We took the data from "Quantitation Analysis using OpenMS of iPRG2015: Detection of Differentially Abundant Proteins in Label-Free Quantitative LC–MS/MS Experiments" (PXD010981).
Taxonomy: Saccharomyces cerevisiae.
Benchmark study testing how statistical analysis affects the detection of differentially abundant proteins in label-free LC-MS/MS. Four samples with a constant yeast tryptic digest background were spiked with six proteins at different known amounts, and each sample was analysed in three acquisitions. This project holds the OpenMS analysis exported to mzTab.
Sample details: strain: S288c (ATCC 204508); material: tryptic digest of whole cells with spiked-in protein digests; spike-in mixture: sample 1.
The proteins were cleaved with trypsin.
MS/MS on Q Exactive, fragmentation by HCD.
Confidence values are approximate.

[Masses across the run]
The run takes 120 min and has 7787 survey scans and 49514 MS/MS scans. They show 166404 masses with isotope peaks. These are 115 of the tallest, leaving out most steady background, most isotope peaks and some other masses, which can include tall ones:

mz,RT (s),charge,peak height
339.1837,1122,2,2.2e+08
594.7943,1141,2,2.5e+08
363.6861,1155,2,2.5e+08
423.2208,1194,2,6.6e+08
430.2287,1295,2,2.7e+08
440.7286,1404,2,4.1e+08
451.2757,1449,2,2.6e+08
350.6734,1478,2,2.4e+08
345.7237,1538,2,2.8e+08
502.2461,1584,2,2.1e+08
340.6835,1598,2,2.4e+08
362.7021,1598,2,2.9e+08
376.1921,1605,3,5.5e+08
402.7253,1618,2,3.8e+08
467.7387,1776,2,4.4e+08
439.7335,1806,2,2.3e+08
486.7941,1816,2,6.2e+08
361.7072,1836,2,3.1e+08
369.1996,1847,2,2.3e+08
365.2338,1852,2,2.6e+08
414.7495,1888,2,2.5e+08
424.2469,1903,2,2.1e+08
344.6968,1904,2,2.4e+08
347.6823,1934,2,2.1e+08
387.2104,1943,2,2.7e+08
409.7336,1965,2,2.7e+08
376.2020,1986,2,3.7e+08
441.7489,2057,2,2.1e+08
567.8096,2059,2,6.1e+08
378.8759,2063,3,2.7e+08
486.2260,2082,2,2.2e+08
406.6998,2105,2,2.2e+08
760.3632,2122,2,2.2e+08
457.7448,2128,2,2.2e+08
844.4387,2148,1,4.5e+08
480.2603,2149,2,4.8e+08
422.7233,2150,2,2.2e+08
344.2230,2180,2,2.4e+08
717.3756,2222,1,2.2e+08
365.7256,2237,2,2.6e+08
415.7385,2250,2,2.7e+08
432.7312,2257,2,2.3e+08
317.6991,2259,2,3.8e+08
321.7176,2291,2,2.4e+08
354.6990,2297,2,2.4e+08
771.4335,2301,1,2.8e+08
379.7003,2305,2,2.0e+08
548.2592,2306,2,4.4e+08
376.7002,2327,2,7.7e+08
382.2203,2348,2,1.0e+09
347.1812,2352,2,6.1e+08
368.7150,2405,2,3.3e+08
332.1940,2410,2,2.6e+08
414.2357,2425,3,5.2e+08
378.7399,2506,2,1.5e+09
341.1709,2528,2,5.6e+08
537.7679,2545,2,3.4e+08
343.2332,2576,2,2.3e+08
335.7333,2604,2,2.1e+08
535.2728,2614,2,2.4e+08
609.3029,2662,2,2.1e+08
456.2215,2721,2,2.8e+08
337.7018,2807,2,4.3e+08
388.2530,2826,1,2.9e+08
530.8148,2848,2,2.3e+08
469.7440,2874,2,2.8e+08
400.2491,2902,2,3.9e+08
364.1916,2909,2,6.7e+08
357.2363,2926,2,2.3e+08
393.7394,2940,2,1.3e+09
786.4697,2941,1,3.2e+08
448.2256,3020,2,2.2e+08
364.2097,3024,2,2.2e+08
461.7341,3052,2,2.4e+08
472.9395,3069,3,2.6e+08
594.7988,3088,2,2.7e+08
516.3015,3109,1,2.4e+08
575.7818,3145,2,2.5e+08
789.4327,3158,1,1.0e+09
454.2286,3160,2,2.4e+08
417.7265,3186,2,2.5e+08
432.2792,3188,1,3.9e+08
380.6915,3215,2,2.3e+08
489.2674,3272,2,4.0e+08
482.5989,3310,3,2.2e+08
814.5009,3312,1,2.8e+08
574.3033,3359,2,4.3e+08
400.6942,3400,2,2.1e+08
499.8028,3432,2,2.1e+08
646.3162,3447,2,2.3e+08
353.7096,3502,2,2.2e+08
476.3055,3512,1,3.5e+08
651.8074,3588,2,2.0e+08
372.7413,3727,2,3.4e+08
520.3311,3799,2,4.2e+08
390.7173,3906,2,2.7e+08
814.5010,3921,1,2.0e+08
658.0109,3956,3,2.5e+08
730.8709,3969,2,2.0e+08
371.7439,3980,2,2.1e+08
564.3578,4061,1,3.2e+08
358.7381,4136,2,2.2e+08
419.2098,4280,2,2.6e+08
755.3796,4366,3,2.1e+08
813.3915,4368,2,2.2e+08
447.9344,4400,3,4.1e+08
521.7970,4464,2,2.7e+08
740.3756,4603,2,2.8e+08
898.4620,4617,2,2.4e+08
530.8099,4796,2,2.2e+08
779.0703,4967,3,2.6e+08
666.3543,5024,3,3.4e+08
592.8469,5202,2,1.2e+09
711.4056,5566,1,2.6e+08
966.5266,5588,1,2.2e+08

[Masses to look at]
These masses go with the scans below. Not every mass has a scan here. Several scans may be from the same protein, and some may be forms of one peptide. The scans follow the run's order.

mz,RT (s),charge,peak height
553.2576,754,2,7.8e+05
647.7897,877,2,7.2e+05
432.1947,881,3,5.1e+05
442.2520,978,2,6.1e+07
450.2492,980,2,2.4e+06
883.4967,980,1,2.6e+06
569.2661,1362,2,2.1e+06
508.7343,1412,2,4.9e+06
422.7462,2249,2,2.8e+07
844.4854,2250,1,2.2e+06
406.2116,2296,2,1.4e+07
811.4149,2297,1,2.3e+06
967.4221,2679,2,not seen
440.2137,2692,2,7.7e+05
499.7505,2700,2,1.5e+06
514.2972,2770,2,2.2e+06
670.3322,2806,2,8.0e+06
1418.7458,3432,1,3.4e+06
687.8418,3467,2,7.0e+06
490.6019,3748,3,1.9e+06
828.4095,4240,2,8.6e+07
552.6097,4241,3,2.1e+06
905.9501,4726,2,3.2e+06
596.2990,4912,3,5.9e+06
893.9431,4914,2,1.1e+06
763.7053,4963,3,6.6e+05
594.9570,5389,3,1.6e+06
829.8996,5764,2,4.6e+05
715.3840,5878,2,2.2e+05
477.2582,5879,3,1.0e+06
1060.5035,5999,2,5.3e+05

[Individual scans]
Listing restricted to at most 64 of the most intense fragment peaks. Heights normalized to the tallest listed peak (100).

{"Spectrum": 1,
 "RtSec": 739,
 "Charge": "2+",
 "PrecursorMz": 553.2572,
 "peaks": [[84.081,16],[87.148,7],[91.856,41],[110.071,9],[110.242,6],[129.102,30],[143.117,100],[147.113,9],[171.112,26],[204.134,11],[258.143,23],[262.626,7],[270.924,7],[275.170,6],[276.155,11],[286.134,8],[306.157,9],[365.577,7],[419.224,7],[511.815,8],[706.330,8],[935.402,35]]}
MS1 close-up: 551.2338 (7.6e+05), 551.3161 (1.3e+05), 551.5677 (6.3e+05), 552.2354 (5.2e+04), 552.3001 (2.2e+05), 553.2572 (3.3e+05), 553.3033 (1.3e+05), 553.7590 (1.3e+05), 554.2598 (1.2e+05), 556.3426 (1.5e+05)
First choice: AVDNDTAGSAGK, 99%
Marked peaks: imm. K-NH3 84.081 | y(1)-H2O 129.102 | a(2) 143.117 | y(1) 147.113 | b(2) 171.112 | y(2) 204.134 | a(3) 258.143 | y(3) 275.170 | b(3) 286.134 | y(5) 419.224 | y(8) 706.330 | y(10) 935.402

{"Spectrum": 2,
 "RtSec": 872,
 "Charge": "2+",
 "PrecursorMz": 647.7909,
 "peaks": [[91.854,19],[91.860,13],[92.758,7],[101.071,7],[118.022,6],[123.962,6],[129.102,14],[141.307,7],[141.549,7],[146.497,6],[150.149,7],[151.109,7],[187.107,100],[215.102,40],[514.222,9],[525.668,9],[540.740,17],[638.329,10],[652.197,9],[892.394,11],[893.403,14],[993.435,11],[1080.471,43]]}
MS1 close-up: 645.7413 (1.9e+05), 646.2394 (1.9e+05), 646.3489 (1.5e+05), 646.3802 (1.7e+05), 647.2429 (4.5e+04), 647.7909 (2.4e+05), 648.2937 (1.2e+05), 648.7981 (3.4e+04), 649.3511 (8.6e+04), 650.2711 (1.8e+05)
First choice: DVSTEDDETRK, 90%
Marked peaks: y(1)-H2O 129.102 | a(2) 187.107 | b(2) 215.102 | y(9)²⁺ 540.740 | y(7) 892.394 | y(8) 993.435 | y(9) 1080.471

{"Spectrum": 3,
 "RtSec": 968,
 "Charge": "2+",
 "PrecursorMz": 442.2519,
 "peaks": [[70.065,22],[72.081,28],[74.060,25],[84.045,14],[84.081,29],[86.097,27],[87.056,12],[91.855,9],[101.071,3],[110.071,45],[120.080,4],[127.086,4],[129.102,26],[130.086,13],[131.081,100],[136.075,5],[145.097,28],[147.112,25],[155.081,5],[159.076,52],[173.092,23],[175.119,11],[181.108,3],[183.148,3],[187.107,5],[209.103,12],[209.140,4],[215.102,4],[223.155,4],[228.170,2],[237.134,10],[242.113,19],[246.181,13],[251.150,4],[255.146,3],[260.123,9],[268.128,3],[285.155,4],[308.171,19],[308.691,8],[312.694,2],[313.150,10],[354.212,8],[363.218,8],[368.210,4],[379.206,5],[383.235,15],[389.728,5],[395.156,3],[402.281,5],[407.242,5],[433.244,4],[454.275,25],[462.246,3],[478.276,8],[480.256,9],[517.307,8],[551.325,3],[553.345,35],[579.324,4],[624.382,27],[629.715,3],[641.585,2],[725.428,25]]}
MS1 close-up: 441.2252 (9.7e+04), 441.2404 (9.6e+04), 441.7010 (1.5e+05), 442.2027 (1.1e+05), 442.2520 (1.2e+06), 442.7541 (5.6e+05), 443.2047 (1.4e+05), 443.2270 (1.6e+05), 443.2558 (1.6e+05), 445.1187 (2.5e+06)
First choice: SATAVAHVK, 99%
Marked peaks: imm. V 72.081 | imm. T 74.060 | imm. K-NH3 84.081 | imm. H 110.071 | y(1)-H2O 129.102 | y(1)-NH3 130.086 | a(2) 131.081 | AT-CO internal 145.097 | y(1) 147.112 | AT-H2O internal 155.081 | b(2) 159.076 | AT internal 173.092 | AH-CO internal 181.108 | AH internal 209.103 | HV-CO internal 209.140 | y(2)-H2O 228.170 | HV internal 237.134 | b(3)-H2O 242.113 | y(2) 246.181 | b(3) 260.123 | VAH internal 308.171 | y(6)²⁺ 312.694 | b(4)-H2O 313.150 | y(7)-H2O²⁺ 354.212 | y(7)²⁺ 363.218 | AVAH internal 379.206 | y(3) 383.235 | y(8)-H2O²⁺ 389.728 | VAHV internal 407.242 | precursor-H2O²⁺ 433.244 | y(4) 454.275 | y(5) 553.345 | y(6) 624.382 | y(7) 725.428

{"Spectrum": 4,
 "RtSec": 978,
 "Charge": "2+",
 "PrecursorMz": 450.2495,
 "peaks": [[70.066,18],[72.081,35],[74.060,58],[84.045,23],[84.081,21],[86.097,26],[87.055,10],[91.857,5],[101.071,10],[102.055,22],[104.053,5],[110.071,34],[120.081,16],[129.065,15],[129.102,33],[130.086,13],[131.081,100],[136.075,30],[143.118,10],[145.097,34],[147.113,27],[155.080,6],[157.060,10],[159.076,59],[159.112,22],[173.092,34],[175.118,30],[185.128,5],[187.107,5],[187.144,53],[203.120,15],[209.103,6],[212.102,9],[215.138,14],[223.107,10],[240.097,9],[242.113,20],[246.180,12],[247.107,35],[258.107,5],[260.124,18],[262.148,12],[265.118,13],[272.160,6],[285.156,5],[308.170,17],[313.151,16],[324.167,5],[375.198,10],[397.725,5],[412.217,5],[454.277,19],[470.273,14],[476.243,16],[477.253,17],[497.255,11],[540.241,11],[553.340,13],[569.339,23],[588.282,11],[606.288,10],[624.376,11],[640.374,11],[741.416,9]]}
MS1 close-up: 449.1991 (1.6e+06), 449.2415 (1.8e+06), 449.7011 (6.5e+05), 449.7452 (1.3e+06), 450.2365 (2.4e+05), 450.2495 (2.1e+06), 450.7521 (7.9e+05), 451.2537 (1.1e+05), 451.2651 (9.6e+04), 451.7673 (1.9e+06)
Compared with scan 3, this peptide measures about 16.00 Da heavier. Recurring here: scan 3's b(2), b(3), y(1) and y(2). Moved by the same mass: scan 3's y(4) to 470.273, y(5) to 569.339, y(6) to 640.374, y(7) to 741.416.
First choice: SATAVAH[Oxidation]VK, 70%
Marked peaks: imm. V 72.081 | imm. T 74.060 | imm. K-NH3 84.081 | imm. H 110.071 | y(1)-H2O 129.102 | y(1)-NH3 130.086 | a(2) 131.081 | y(1) 147.113 | b(2) 159.076 | b(3)-H2O 242.113 | y(2) 246.180 | b(3) 260.124 | TAV internal 272.160 | b(4)-H2O 313.151 | VAH[Oxidation] internal 324.167 | y(8)-H2O²⁺ 397.725 | b(5)-H2O 412.217 | y(4) 470.273 | y(5) 569.339 | y(6) 640.374 | y(7) 741.416

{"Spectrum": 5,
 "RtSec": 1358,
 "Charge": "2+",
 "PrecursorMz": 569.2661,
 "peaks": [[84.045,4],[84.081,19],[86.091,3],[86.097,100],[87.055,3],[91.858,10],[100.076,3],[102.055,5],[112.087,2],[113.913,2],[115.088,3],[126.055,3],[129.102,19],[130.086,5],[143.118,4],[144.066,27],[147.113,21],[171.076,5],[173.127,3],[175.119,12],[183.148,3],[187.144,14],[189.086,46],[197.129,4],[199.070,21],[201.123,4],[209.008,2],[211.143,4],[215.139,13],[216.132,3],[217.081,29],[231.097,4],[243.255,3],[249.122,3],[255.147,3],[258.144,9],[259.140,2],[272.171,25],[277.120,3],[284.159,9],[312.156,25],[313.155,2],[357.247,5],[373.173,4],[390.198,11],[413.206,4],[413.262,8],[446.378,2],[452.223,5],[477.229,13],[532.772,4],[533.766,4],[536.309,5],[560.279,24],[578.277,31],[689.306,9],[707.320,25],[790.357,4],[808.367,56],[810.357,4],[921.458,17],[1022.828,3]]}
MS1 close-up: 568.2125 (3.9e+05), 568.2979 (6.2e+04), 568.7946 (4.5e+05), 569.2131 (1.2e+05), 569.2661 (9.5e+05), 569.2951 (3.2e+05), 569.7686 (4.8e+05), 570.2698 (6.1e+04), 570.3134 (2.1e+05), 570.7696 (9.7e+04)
First choice: DTLTETSNEK, 99%
Marked peaks: imm. E-H2O 84.045 | imm. K-NH3 84.081 | imm. L/I 86.097 | imm. N 87.055 | imm. E 102.055 | y(1)-H2O 129.102 | y(1)-NH3 130.086 | y(1) 147.113 | TL-CO internal 187.144 | a(2) 189.086 | TL-H2O internal 197.129 | b(2)-H2O 199.070 | TL internal 215.139 | b(2) 217.081 | TE internal 231.097 | y(2)-H2O 258.144 | b(3)-H2O 312.156 | y(3)-NH3 373.173 | y(3) 390.198 | b(4)-H2O 413.206 | y(8)-H2O²⁺ 452.223 | y(4) 477.229 | y(5) 578.277 | y(6)-H2O 689.306 | y(6) 707.320 | y(7)-H2O 790.357 | y(7) 808.367 | y(8) 921.458

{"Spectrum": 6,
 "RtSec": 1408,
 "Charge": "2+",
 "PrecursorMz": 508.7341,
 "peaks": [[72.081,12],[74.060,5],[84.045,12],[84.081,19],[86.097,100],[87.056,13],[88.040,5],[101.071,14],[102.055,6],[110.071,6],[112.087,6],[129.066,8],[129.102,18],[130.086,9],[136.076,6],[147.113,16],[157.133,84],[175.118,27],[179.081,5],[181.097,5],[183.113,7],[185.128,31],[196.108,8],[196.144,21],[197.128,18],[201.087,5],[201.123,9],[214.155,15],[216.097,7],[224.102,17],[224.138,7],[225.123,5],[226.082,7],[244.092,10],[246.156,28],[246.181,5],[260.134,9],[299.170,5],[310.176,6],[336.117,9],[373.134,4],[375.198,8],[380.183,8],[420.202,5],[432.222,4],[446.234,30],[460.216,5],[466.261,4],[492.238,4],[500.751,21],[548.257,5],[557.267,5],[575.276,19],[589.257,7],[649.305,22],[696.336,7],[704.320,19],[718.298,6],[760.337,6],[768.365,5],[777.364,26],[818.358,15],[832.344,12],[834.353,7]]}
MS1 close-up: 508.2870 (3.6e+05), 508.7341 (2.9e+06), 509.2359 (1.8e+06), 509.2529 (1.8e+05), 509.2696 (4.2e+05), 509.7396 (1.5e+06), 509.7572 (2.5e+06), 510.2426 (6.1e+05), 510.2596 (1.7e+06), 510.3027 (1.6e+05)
First choice: unidentified

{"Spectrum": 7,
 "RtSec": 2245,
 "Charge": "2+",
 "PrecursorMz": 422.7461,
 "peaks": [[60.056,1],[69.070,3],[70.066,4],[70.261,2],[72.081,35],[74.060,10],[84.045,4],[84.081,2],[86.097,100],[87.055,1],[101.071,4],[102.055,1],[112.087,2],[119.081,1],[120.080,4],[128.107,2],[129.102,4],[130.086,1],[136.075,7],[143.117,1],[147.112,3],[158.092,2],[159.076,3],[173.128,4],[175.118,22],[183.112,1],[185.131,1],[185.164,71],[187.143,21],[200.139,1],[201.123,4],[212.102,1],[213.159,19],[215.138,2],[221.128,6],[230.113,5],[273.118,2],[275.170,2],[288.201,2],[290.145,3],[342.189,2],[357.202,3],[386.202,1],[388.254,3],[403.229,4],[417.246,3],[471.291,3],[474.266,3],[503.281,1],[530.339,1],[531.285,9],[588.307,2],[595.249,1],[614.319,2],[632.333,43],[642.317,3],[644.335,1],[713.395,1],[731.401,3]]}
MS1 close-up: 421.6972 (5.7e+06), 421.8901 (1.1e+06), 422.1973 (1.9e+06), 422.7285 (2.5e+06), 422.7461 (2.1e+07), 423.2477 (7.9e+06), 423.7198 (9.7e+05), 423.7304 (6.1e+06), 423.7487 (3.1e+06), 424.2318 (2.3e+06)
First choice: IVTGALDR, 99%
Marked peaks: imm. V 72.081 | imm. T 74.060 | imm. L/I 86.097 | imm. R-NH3 112.087 | y(1)-NH3 158.092 | TG internal 159.076 | VT-CO internal 173.128 | y(1) 175.118 | VT-H2O internal 183.112 | a(2) 185.164 | VT internal 201.123 | TGA-H2O internal 212.102 | b(2) 213.159 | TGA internal 230.113 | y(2)-NH3 273.118 | y(2) 290.145 | y(7)-H2O²⁺ 357.202 | y(3)-NH3 386.202 | y(3) 403.229 | y(4) 474.266 | y(5) 531.285 | y(6)-H2O 614.319 | y(6) 632.333 | y(7)-H2O 713.395 | y(7) 731.401

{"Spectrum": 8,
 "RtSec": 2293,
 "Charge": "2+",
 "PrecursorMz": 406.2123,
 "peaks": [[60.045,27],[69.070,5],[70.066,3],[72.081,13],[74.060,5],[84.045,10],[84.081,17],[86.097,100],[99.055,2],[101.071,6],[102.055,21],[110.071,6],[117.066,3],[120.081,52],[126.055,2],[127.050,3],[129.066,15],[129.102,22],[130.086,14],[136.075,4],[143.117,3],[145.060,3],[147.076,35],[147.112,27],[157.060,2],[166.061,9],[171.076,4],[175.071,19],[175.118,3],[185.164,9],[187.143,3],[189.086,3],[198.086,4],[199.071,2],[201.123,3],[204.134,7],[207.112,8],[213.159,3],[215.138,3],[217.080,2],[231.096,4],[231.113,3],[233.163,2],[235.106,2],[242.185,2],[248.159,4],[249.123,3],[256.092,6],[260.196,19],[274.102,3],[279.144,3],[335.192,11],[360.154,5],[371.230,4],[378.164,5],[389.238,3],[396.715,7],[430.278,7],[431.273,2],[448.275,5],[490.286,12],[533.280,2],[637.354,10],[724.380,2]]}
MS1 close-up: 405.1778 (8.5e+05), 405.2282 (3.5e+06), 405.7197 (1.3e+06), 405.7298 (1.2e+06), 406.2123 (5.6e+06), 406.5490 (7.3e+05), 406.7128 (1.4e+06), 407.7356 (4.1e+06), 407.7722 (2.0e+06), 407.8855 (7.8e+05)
First choice: SSFTEIK, 99%
Marked peaks: a(1) 60.045 | imm. T 74.060 | imm. E-H2O 84.045 | imm. K-NH3 84.081 | imm. L/I 86.097 | imm. E 102.055 | imm. F 120.081 | y(1)-H2O 129.102 | y(1)-NH3 130.086 | a(2) 147.076 | y(1) 147.112 | b(2)-H2O 157.060 | b(2) 175.071 | SF-CO internal 207.112 | TE internal 231.096 | FT-H2O internal 231.113 | SF internal 235.106 | y(2)-H2O 242.185 | FT internal 249.123 | y(2) 260.196 | FTE-H2O internal 360.154 | y(3)-H2O 371.230 | FTE internal 378.164 | y(3) 389.238 | y(4) 490.286 | y(5) 637.354 | y(6) 724.380

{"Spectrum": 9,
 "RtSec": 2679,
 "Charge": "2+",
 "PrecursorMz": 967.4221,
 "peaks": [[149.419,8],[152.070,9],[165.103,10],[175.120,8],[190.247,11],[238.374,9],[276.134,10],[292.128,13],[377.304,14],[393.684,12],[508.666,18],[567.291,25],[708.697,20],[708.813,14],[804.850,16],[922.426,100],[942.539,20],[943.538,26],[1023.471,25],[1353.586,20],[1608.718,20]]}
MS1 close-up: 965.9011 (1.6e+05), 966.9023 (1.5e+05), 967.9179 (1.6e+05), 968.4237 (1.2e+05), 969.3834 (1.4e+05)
First choice: no peptide assigned

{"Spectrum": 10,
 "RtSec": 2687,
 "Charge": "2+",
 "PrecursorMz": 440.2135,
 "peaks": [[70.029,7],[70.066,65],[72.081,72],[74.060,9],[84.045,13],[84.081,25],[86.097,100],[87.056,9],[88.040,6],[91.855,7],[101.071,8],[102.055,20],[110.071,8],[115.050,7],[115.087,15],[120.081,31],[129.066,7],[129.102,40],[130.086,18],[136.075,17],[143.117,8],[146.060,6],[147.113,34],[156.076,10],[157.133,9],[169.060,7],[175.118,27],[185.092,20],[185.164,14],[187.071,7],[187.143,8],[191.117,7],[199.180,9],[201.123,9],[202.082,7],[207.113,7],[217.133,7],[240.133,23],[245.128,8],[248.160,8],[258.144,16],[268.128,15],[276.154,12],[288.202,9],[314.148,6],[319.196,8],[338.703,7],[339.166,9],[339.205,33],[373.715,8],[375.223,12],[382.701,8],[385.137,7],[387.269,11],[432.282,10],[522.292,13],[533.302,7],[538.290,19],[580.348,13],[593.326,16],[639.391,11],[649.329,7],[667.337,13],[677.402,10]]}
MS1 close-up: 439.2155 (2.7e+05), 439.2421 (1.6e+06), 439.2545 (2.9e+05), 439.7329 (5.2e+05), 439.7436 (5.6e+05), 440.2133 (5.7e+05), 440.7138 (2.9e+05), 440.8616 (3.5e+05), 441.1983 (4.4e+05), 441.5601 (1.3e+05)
First choice: DPESYLR, 99%
Marked peaks: imm. P 70.066 | imm. E-H2O 84.045 | imm. L/I 86.097 | a(1) 88.040 | imm. E 102.055 | imm. Y 136.075 | y(1) 175.118 | a(2) 185.092 | y(2) 288.202 | y(6)²⁺ 382.701 | y(4) 538.290 | y(5)-H2O 649.329 | y(5) 667.337

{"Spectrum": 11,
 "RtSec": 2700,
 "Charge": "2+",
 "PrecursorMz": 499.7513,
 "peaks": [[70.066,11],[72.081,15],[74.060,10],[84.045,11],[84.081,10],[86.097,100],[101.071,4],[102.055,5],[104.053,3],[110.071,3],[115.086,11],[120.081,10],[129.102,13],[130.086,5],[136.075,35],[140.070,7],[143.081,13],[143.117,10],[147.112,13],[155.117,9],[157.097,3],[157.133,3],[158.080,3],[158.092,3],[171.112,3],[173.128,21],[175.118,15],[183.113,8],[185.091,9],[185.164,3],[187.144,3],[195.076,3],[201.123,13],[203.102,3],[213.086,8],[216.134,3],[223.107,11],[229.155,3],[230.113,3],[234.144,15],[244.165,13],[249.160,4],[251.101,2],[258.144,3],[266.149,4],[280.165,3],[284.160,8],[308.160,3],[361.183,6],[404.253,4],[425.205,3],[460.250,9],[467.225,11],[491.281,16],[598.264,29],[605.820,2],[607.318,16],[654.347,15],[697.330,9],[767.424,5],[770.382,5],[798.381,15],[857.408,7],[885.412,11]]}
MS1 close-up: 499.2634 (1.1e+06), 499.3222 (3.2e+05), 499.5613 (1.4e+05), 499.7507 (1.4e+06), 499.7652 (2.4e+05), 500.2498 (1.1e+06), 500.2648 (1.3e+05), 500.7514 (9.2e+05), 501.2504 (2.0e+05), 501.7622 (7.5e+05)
First choice: LSTVMYER, 99%
Marked peaks: imm. V 72.081 | imm. T 74.060 | imm. E-H2O 84.045 | imm. L/I 86.097 | imm. E 102.055 | imm. M 104.053 | imm. Y 136.075 | y(1)-NH3 158.092 | a(2) 173.128 | y(1) 175.118 | b(2)-H2O 183.113 | b(2) 201.123 | b(3)-H2O 284.160 | y(3) 467.225 | y(4) 598.264 | y(5) 697.330 | y(6) 798.381 | y(7) 885.412

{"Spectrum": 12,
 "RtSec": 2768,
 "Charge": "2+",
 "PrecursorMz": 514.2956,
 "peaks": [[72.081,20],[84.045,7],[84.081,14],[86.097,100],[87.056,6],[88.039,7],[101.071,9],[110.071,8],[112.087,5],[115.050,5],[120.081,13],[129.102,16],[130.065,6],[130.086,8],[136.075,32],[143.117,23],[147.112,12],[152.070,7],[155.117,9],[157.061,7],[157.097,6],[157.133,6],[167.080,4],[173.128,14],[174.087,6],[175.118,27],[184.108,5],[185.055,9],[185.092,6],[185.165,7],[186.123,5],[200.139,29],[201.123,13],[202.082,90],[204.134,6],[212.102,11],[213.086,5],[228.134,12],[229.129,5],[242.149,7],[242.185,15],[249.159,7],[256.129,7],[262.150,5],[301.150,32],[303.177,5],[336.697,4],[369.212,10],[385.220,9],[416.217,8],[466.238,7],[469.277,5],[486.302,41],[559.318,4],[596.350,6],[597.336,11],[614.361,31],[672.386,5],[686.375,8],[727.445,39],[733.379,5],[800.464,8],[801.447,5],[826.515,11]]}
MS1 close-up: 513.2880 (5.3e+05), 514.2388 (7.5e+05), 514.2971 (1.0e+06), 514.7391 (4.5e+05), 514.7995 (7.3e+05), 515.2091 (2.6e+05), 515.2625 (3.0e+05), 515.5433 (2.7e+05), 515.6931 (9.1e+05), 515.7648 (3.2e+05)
First choice: SNVIQPTIR, 99%
Marked peaks: imm. V 72.081 | imm. Q-NH3 84.045 | imm. L/I 86.097 | imm. N 87.056 | imm. Q 101.071 | imm. R-NH3 112.087 | a(2) 174.087 | y(1) 175.118 | b(2)-NH3 185.055 | b(2) 202.082 | IQ internal 242.149 | b(3) 301.150 | y(4)-NH3 469.277 | y(4) 486.302 | y(5)-H2O 596.350 | y(5)-NH3 597.336 | y(5) 614.361 | y(6) 727.445 | y(7) 826.515

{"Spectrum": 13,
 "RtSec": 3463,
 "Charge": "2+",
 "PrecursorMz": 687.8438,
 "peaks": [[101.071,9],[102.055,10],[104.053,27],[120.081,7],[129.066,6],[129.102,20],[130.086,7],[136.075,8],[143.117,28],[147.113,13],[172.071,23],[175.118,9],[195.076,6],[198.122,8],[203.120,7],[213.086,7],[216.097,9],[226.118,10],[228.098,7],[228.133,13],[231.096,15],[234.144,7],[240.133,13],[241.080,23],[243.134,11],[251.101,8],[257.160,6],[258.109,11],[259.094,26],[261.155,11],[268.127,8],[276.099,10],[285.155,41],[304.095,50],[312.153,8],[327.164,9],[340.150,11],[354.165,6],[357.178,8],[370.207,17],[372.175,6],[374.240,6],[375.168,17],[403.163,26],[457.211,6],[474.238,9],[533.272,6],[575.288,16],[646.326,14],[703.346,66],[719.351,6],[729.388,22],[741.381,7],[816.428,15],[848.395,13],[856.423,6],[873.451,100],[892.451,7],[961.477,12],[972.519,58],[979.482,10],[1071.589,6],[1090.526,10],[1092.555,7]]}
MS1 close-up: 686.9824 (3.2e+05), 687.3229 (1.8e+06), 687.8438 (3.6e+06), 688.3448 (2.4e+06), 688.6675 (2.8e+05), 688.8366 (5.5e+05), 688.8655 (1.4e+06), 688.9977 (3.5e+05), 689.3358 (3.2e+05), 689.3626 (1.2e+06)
First choice: NGLEIEEENLSK, 90%
Marked peaks: imm. E 102.055 | y(1)-H2O 129.102 | y(1)-NH3 130.086 | y(1) 147.113 | b(2) 172.071 | y(2) 234.144 | a(3) 257.160 | b(3)-NH3 268.127 | b(3) 285.155 | y(6) 719.351 | y(7) 848.395 | y(8) 961.477 | y(9) 1090.526

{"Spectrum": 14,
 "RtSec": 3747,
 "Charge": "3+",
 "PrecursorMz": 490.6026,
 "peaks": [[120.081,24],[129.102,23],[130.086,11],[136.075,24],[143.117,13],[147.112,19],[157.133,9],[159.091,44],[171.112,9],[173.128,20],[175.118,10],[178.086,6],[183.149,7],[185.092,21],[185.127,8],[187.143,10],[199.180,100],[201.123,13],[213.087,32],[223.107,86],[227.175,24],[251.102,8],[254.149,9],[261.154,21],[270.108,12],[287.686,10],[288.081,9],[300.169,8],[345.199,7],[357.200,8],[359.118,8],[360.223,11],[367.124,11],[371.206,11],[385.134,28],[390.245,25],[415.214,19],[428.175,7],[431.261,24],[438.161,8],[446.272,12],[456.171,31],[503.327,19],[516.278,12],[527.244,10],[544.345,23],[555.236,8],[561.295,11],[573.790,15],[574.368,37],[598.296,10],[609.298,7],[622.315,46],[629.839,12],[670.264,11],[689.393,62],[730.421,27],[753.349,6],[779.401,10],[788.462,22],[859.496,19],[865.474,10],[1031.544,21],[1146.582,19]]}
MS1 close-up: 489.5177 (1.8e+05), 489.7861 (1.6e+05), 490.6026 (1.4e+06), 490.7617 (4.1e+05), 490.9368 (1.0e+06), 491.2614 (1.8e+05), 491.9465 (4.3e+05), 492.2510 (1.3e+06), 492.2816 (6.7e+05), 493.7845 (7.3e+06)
First choice: LLPDGDAVDALSRK, 99%
Marked peaks: y(1)-H2O 129.102 | y(1)-NH3 130.086 | y(1) 147.112 | a(2) 199.180 | b(2) 227.175 | PDG internal 270.108 | y(5)²⁺ 287.686 | DGD internal 288.081 | y(6)²⁺ 345.199 | DGDA internal 359.118 | PDGD internal 385.134 | y(3) 390.245 | y(12)³⁺ 415.214 | PDGDA internal 456.171 | y(4) 503.327 | y(10)²⁺ 516.278 | PDGDAV internal 555.236 | y(11)²⁺ 573.790 | y(5) 574.368 | y(12)²⁺ 622.315 | y(6) 689.393 | y(7) 788.462 | y(8) 859.496 | y(10) 1031.544 | y(11) 1146.582

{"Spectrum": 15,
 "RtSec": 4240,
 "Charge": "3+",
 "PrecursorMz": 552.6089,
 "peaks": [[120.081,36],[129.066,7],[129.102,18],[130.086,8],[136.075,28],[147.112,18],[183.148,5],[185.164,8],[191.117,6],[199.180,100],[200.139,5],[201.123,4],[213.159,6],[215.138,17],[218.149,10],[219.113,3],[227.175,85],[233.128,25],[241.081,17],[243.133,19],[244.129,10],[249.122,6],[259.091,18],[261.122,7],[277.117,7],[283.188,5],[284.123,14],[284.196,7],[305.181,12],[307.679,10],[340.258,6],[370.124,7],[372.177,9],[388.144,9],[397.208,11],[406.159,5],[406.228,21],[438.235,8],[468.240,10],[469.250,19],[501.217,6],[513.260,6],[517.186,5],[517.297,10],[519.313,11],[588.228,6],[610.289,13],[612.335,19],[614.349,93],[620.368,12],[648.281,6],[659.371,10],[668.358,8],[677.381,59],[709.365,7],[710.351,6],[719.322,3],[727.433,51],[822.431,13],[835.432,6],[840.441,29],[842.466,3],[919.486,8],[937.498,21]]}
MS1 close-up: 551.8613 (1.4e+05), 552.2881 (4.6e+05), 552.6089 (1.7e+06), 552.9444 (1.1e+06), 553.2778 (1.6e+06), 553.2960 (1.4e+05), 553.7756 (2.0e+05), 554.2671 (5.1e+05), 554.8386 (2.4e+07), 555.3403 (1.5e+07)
First choice: LEEEFAPYGTITSAK, 99%
Marked peaks: imm. F 120.081 | y(1)-H2O 129.102 | y(1)-NH3 130.086 | imm. Y 136.075 | y(1) 147.112 | y(2)-H2O 200.139 | y(2)-NH3 201.123 | a(2) 215.138 | y(2) 218.149 | b(2) 243.133 | y(3) 305.181 | b(3) 372.177 | EEF internal 406.159 | y(4) 406.228 | y(9)²⁺ 469.250 | b(4) 501.217 | y(5) 519.313 | b(5) 648.281 | y(7)-H2O 659.371 | y(7) 677.381 | b(6) 719.322 | y(8)-H2O 822.431 | y(8) 840.441 | y(9)-H2O 919.486 | y(9) 937.498

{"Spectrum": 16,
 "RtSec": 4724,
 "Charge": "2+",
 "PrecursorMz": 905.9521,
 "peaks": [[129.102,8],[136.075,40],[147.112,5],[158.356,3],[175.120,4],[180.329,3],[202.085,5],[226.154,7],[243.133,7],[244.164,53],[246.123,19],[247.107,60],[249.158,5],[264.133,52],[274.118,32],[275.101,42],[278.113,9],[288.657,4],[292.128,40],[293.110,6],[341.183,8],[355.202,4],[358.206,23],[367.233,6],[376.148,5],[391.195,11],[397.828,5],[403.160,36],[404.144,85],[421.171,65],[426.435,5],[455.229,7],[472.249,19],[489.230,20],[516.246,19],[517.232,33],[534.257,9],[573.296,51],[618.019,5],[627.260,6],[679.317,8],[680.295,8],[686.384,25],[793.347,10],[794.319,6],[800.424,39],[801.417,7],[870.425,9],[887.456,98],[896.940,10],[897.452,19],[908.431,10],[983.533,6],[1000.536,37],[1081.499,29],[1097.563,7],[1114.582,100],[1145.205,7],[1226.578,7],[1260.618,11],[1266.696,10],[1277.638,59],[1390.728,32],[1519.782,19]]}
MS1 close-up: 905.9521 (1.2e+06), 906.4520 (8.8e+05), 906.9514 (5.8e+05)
First choice: QYELYNLSNLTNNPK, 99%
Marked peaks: y(1)-H2O 129.102 | imm. Y 136.075 | y(1) 147.112 | y(2)-H2O 226.154 | EL internal 243.133 | y(2) 244.164 | a(2) 264.133 | b(2)-H2O 274.118 | b(2)-NH3 275.101 | YN internal 278.113 | b(2) 292.128 | YE internal 293.110 | y(3)-NH3 341.183 | y(3) 358.206 | LYN internal 391.195 | b(3)-H2O 403.160 | b(3)-NH3 404.144 | b(3) 421.171 | y(4)-NH3 455.229 | y(4) 472.249 | b(4)-H2O 516.246 | b(4)-NH3 517.232 | b(4) 534.257 | y(5) 573.296 | b(5)-NH3 680.295 | y(6) 686.384 | b(6)-H2O 793.347 | y(7) 800.424 | y(8)-NH3 870.425 | y(8) 887.456 | precursor-H2O²⁺ 896.940 | y(9) 1000.536 | y(10)-NH3 1097.563 | y(10) 1114.582 | y(11)-NH3 1260.618 | y(11) 1277.638 | y(12) 1390.728 | y(13) 1519.782

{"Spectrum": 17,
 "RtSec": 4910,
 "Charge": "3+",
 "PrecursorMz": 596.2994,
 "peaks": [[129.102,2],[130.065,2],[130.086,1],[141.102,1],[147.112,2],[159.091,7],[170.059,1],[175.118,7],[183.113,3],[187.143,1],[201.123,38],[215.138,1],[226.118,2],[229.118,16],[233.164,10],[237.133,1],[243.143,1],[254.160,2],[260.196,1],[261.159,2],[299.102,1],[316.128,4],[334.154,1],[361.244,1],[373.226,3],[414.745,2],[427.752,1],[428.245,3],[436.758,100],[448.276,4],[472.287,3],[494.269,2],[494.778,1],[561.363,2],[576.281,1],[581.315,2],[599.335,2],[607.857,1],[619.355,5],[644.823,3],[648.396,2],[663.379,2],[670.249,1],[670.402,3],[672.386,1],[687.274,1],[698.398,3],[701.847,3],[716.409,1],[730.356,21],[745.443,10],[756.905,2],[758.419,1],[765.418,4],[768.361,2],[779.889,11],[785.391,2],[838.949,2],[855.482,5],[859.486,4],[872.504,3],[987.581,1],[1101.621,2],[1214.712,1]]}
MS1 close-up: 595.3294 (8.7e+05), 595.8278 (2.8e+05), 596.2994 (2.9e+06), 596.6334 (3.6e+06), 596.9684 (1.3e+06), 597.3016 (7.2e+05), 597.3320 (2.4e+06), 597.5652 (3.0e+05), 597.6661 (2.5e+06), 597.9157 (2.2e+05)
First choice: DLVGNWDDPRFPTVR, 99%
Marked peaks: imm. W 159.091 | y(1) 175.118 | a(2) 201.123 | b(2) 229.118 | PR internal 254.160 | y(7)-H2O²⁺ 427.752 | y(7)-NH3²⁺ 428.245 | y(7)²⁺ 436.758 | y(4) 472.287 | y(8)²⁺ 494.269 | y(5) 619.355 | y(10)²⁺ 644.823 | PRFPTV internal 698.398 | y(11)²⁺ 701.847 | y(12)²⁺ 730.356 | y(13)²⁺ 779.889 | y(7)-NH3 855.482 | y(7) 872.504

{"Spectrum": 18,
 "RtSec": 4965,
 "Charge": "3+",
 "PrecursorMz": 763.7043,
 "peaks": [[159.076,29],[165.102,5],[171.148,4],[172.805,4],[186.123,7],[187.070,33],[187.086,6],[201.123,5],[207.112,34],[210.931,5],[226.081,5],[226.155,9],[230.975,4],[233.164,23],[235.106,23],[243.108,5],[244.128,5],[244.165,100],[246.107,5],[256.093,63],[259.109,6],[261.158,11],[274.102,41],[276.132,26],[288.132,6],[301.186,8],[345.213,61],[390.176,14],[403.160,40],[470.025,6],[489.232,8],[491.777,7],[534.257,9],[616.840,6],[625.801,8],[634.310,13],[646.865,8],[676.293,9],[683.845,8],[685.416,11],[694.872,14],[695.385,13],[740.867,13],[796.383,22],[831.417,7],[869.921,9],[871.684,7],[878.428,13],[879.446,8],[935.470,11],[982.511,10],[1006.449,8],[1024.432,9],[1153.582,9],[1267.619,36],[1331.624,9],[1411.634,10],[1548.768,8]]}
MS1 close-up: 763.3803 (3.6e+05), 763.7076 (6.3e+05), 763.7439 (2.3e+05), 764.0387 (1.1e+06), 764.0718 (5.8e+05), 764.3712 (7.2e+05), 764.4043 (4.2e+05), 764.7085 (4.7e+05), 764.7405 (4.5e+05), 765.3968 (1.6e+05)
First choice: DASFLFQNVNGNC[Carbamidomethyl]HNLITPK, 99%
Marked peaks: a(2) 159.076 | b(2) 187.070 | SF-CO internal 207.112 | y(2)-H2O 226.155 | FL-CO internal 233.164 | SF internal 235.106 | QN internal 243.108 | y(2) 244.165 | a(3) 246.107 | b(3)-H2O 256.093 | FL internal 261.158 | b(3) 274.102 | FQ internal 276.132 | y(3) 345.213 | FQN internal 390.176 | b(4)-H2O 403.160 | b(5) 534.257 | y(11)-NH3²⁺ 625.801 | y(11)²⁺ 634.310 | y(12)²⁺ 683.845 | y(6) 685.416 | y(13)²⁺ 740.867 | y(14)-NH3²⁺ 796.383 | y(15)-NH3²⁺ 869.921 | y(15)²⁺ 878.428 | y(8) 982.511 | y(10) 1153.582 | y(11) 1267.619

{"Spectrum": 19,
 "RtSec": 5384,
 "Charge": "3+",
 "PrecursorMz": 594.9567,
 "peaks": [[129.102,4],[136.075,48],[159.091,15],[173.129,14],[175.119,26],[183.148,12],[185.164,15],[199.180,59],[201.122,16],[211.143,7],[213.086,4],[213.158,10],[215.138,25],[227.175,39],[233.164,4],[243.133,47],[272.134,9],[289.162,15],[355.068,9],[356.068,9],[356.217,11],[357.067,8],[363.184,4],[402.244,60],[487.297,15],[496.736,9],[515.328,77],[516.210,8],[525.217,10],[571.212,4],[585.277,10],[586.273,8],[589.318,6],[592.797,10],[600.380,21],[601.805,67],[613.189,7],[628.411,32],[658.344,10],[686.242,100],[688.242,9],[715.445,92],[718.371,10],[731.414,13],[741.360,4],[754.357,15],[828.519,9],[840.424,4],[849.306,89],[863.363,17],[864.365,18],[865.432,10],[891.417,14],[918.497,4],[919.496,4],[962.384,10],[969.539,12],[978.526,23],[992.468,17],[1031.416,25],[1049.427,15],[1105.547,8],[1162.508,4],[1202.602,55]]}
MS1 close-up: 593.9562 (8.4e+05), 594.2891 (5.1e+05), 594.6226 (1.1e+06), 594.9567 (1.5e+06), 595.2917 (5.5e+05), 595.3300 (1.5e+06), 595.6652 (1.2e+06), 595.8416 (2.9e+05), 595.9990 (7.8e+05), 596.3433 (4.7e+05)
First choice: DRNAQYDWMLQALR with an M+3 precursor, 80%
Marked peaks: imm. Y 136.075 | imm. W 159.091 | y(1) 175.119 | b(2) 272.134 | y(4) 487.297 | b(8)²⁺ 525.217 | b(5) 585.277 | y(5) 600.380 | y(6) 731.414 | b(7) 863.363 | b(7) 13C 864.365 | b(8)-H2O 1031.416 | b(8) 1049.427

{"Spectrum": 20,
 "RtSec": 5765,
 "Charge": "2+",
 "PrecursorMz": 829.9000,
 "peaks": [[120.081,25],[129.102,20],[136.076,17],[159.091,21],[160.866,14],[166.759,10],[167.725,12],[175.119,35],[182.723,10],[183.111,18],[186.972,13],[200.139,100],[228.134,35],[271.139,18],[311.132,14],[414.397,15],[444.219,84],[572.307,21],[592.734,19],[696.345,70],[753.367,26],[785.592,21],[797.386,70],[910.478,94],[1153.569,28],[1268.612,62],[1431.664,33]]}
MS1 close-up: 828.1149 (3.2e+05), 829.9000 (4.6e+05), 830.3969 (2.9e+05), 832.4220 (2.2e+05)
First choice: NLYDGWITPNFYR, 99%
Marked peaks: imm. F 120.081 | imm. Y 136.076 | imm. W 159.091 | y(1) 175.119 | a(2) 200.139 | b(2) 228.134 | y(5) 696.345 | y(6) 797.386 | y(7) 910.478 | y(9) 1153.569 | y(10) 1268.612 | y(11) 1431.664

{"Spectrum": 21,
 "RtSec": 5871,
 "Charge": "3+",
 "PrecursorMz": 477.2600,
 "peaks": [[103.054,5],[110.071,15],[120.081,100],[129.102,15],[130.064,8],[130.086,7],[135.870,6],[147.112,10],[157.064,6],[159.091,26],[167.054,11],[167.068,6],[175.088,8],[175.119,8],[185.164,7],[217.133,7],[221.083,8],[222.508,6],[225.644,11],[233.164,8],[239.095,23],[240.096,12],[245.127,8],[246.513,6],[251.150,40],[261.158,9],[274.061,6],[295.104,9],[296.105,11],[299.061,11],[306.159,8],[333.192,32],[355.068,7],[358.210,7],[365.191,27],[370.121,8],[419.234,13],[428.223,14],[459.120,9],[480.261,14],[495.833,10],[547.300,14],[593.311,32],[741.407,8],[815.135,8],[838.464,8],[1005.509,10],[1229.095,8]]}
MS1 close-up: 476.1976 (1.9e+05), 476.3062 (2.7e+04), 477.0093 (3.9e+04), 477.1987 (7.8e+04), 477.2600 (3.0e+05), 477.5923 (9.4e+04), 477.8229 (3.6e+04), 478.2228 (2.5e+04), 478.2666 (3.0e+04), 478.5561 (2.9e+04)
First choice: LHNLDPFIFWK, 99%
Marked peaks: imm. H 110.071 | imm. F 120.081 | y(1)-H2O 129.102 | y(1)-NH3 130.086 | y(1) 147.112 | imm. W 159.091 | PF-CO internal 217.133 | FI-CO internal 233.164 | PF internal 245.127 | b(2) 251.150 | FI internal 261.158 | y(2) 333.192 | PFI internal 358.210 | b(3) 365.191 | y(6)²⁺ 419.234 | y(3) 480.261 | b(5) 593.311

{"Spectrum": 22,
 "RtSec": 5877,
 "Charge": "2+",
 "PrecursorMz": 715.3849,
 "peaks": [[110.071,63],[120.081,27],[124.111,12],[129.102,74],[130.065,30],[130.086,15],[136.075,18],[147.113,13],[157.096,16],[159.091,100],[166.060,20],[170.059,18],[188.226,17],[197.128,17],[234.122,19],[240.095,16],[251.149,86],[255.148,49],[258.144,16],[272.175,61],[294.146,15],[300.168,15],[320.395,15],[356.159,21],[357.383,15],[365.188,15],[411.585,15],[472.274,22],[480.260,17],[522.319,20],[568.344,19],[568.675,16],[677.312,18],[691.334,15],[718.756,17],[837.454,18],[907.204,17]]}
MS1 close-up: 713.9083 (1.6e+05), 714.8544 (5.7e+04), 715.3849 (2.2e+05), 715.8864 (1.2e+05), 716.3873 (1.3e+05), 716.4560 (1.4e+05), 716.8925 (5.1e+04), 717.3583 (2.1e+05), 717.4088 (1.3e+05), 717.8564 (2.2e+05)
The same neutral mass as scan 21, at another charge and at about the same time. Shared peaks include scan 21's b(2), b(3), y(1) and y(3).
First choice: LHNLDPFIFWK, 98%
Marked peaks: imm. H 110.071 | imm. F 120.081 | y(1)-H2O 129.102 | y(1)-NH3 130.086 | y(1) 147.113 | imm. W 159.091 | b(2) 251.149 | b(3) 365.188 | y(3) 480.260 | y(6) 837.454

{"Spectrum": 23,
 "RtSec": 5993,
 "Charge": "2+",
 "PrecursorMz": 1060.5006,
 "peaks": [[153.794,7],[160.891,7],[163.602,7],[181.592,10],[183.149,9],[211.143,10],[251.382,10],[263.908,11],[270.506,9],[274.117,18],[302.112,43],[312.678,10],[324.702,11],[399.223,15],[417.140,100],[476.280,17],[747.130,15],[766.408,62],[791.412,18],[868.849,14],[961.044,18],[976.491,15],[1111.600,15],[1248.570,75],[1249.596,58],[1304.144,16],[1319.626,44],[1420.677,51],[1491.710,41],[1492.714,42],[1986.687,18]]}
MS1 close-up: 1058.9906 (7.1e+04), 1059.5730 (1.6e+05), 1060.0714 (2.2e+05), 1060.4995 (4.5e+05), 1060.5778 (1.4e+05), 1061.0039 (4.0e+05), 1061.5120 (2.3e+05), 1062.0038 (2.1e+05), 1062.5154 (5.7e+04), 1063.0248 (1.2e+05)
First choice: DWDVLATAGNTNAWESTLR, 90%
Marked peaks: a(2) 274.117 | b(2) 302.112 | DVLA internal 399.223 | b(3) 417.140 | y(4) 476.280 | y(6) 791.412 | y(8) 976.491 | y(12) 1319.626 | y(13) 1420.677 | y(14) 1491.710 | y(14) 13C 1492.714

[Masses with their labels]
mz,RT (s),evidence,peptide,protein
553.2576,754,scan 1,AVDNDTAGSAGK,IST2
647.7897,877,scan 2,DVSTEDDETRK,VPS4
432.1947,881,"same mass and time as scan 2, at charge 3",DVSTEDDETRK,VPS4
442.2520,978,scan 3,SATAVAHVK,RPS16A
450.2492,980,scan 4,SATAVAH[Oxidation]VK (uncertain),"RPS16A, if the peptide is right"
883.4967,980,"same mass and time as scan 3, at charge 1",SATAVAHVK,RPS16A
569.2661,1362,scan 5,DTLTETSNEK,TIF4632
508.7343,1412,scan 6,unknown,-
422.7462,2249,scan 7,IVTGALDR,FUR1
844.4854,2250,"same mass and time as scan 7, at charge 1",IVTGALDR,FUR1
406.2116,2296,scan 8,SSFTEIK,AHA1
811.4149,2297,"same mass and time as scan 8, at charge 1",SSFTEIK,AHA1
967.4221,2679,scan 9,unknown,-
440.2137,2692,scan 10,DPESYLR,MRPL15
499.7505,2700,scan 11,LSTVMYER,PRP19
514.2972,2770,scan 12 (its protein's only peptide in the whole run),SNVIQPTIR,AIR2 (rests on one peptide)
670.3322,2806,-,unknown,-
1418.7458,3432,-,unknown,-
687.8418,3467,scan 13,NGLEIEEENLSK,ALE1
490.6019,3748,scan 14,LLPDGDAVDALSRK,IST2
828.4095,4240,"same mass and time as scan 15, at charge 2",LEEEFAPYGTITSAK,PAB1
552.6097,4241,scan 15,LEEEFAPYGTITSAK,PAB1
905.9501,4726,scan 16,QYELYNLSNLTNNPK,IST2
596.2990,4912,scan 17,DLVGNWDDPRFPTVR,GUS1
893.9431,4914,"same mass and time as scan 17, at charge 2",DLVGNWDDPRFPTVR,GUS1
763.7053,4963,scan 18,DASFLFQNVNGNC[Carbamidomethyl]HNLITPK,CHS3
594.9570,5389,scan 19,DRNAQYDWMLQALR with an M+3 precursor (uncertain),"GUS1, if the peptide is right"
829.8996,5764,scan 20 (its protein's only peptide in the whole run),NLYDGWITPNFYR,TMN3 (rests on one peptide)
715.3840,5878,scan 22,LHNLDPFIFWK,MRPL15
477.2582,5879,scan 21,LHNLDPFIFWK,MRPL15
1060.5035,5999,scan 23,DWDVLATAGNTNAWESTLR,ARO8

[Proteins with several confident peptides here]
- Scans 1, 14 and 16: 3 peptides of Increased sodium tolerance protein 2 (IST2, P38250). These scans cover residues 105-119, 696-707 and 782-795 of its 946 residues.
- Scans 10, 21 and 22: 2 peptides of Large ribosomal subunit protein mL57 (MRPL15, P36523). These scans cover residues 44-50 and 165-175 of its 253 residues.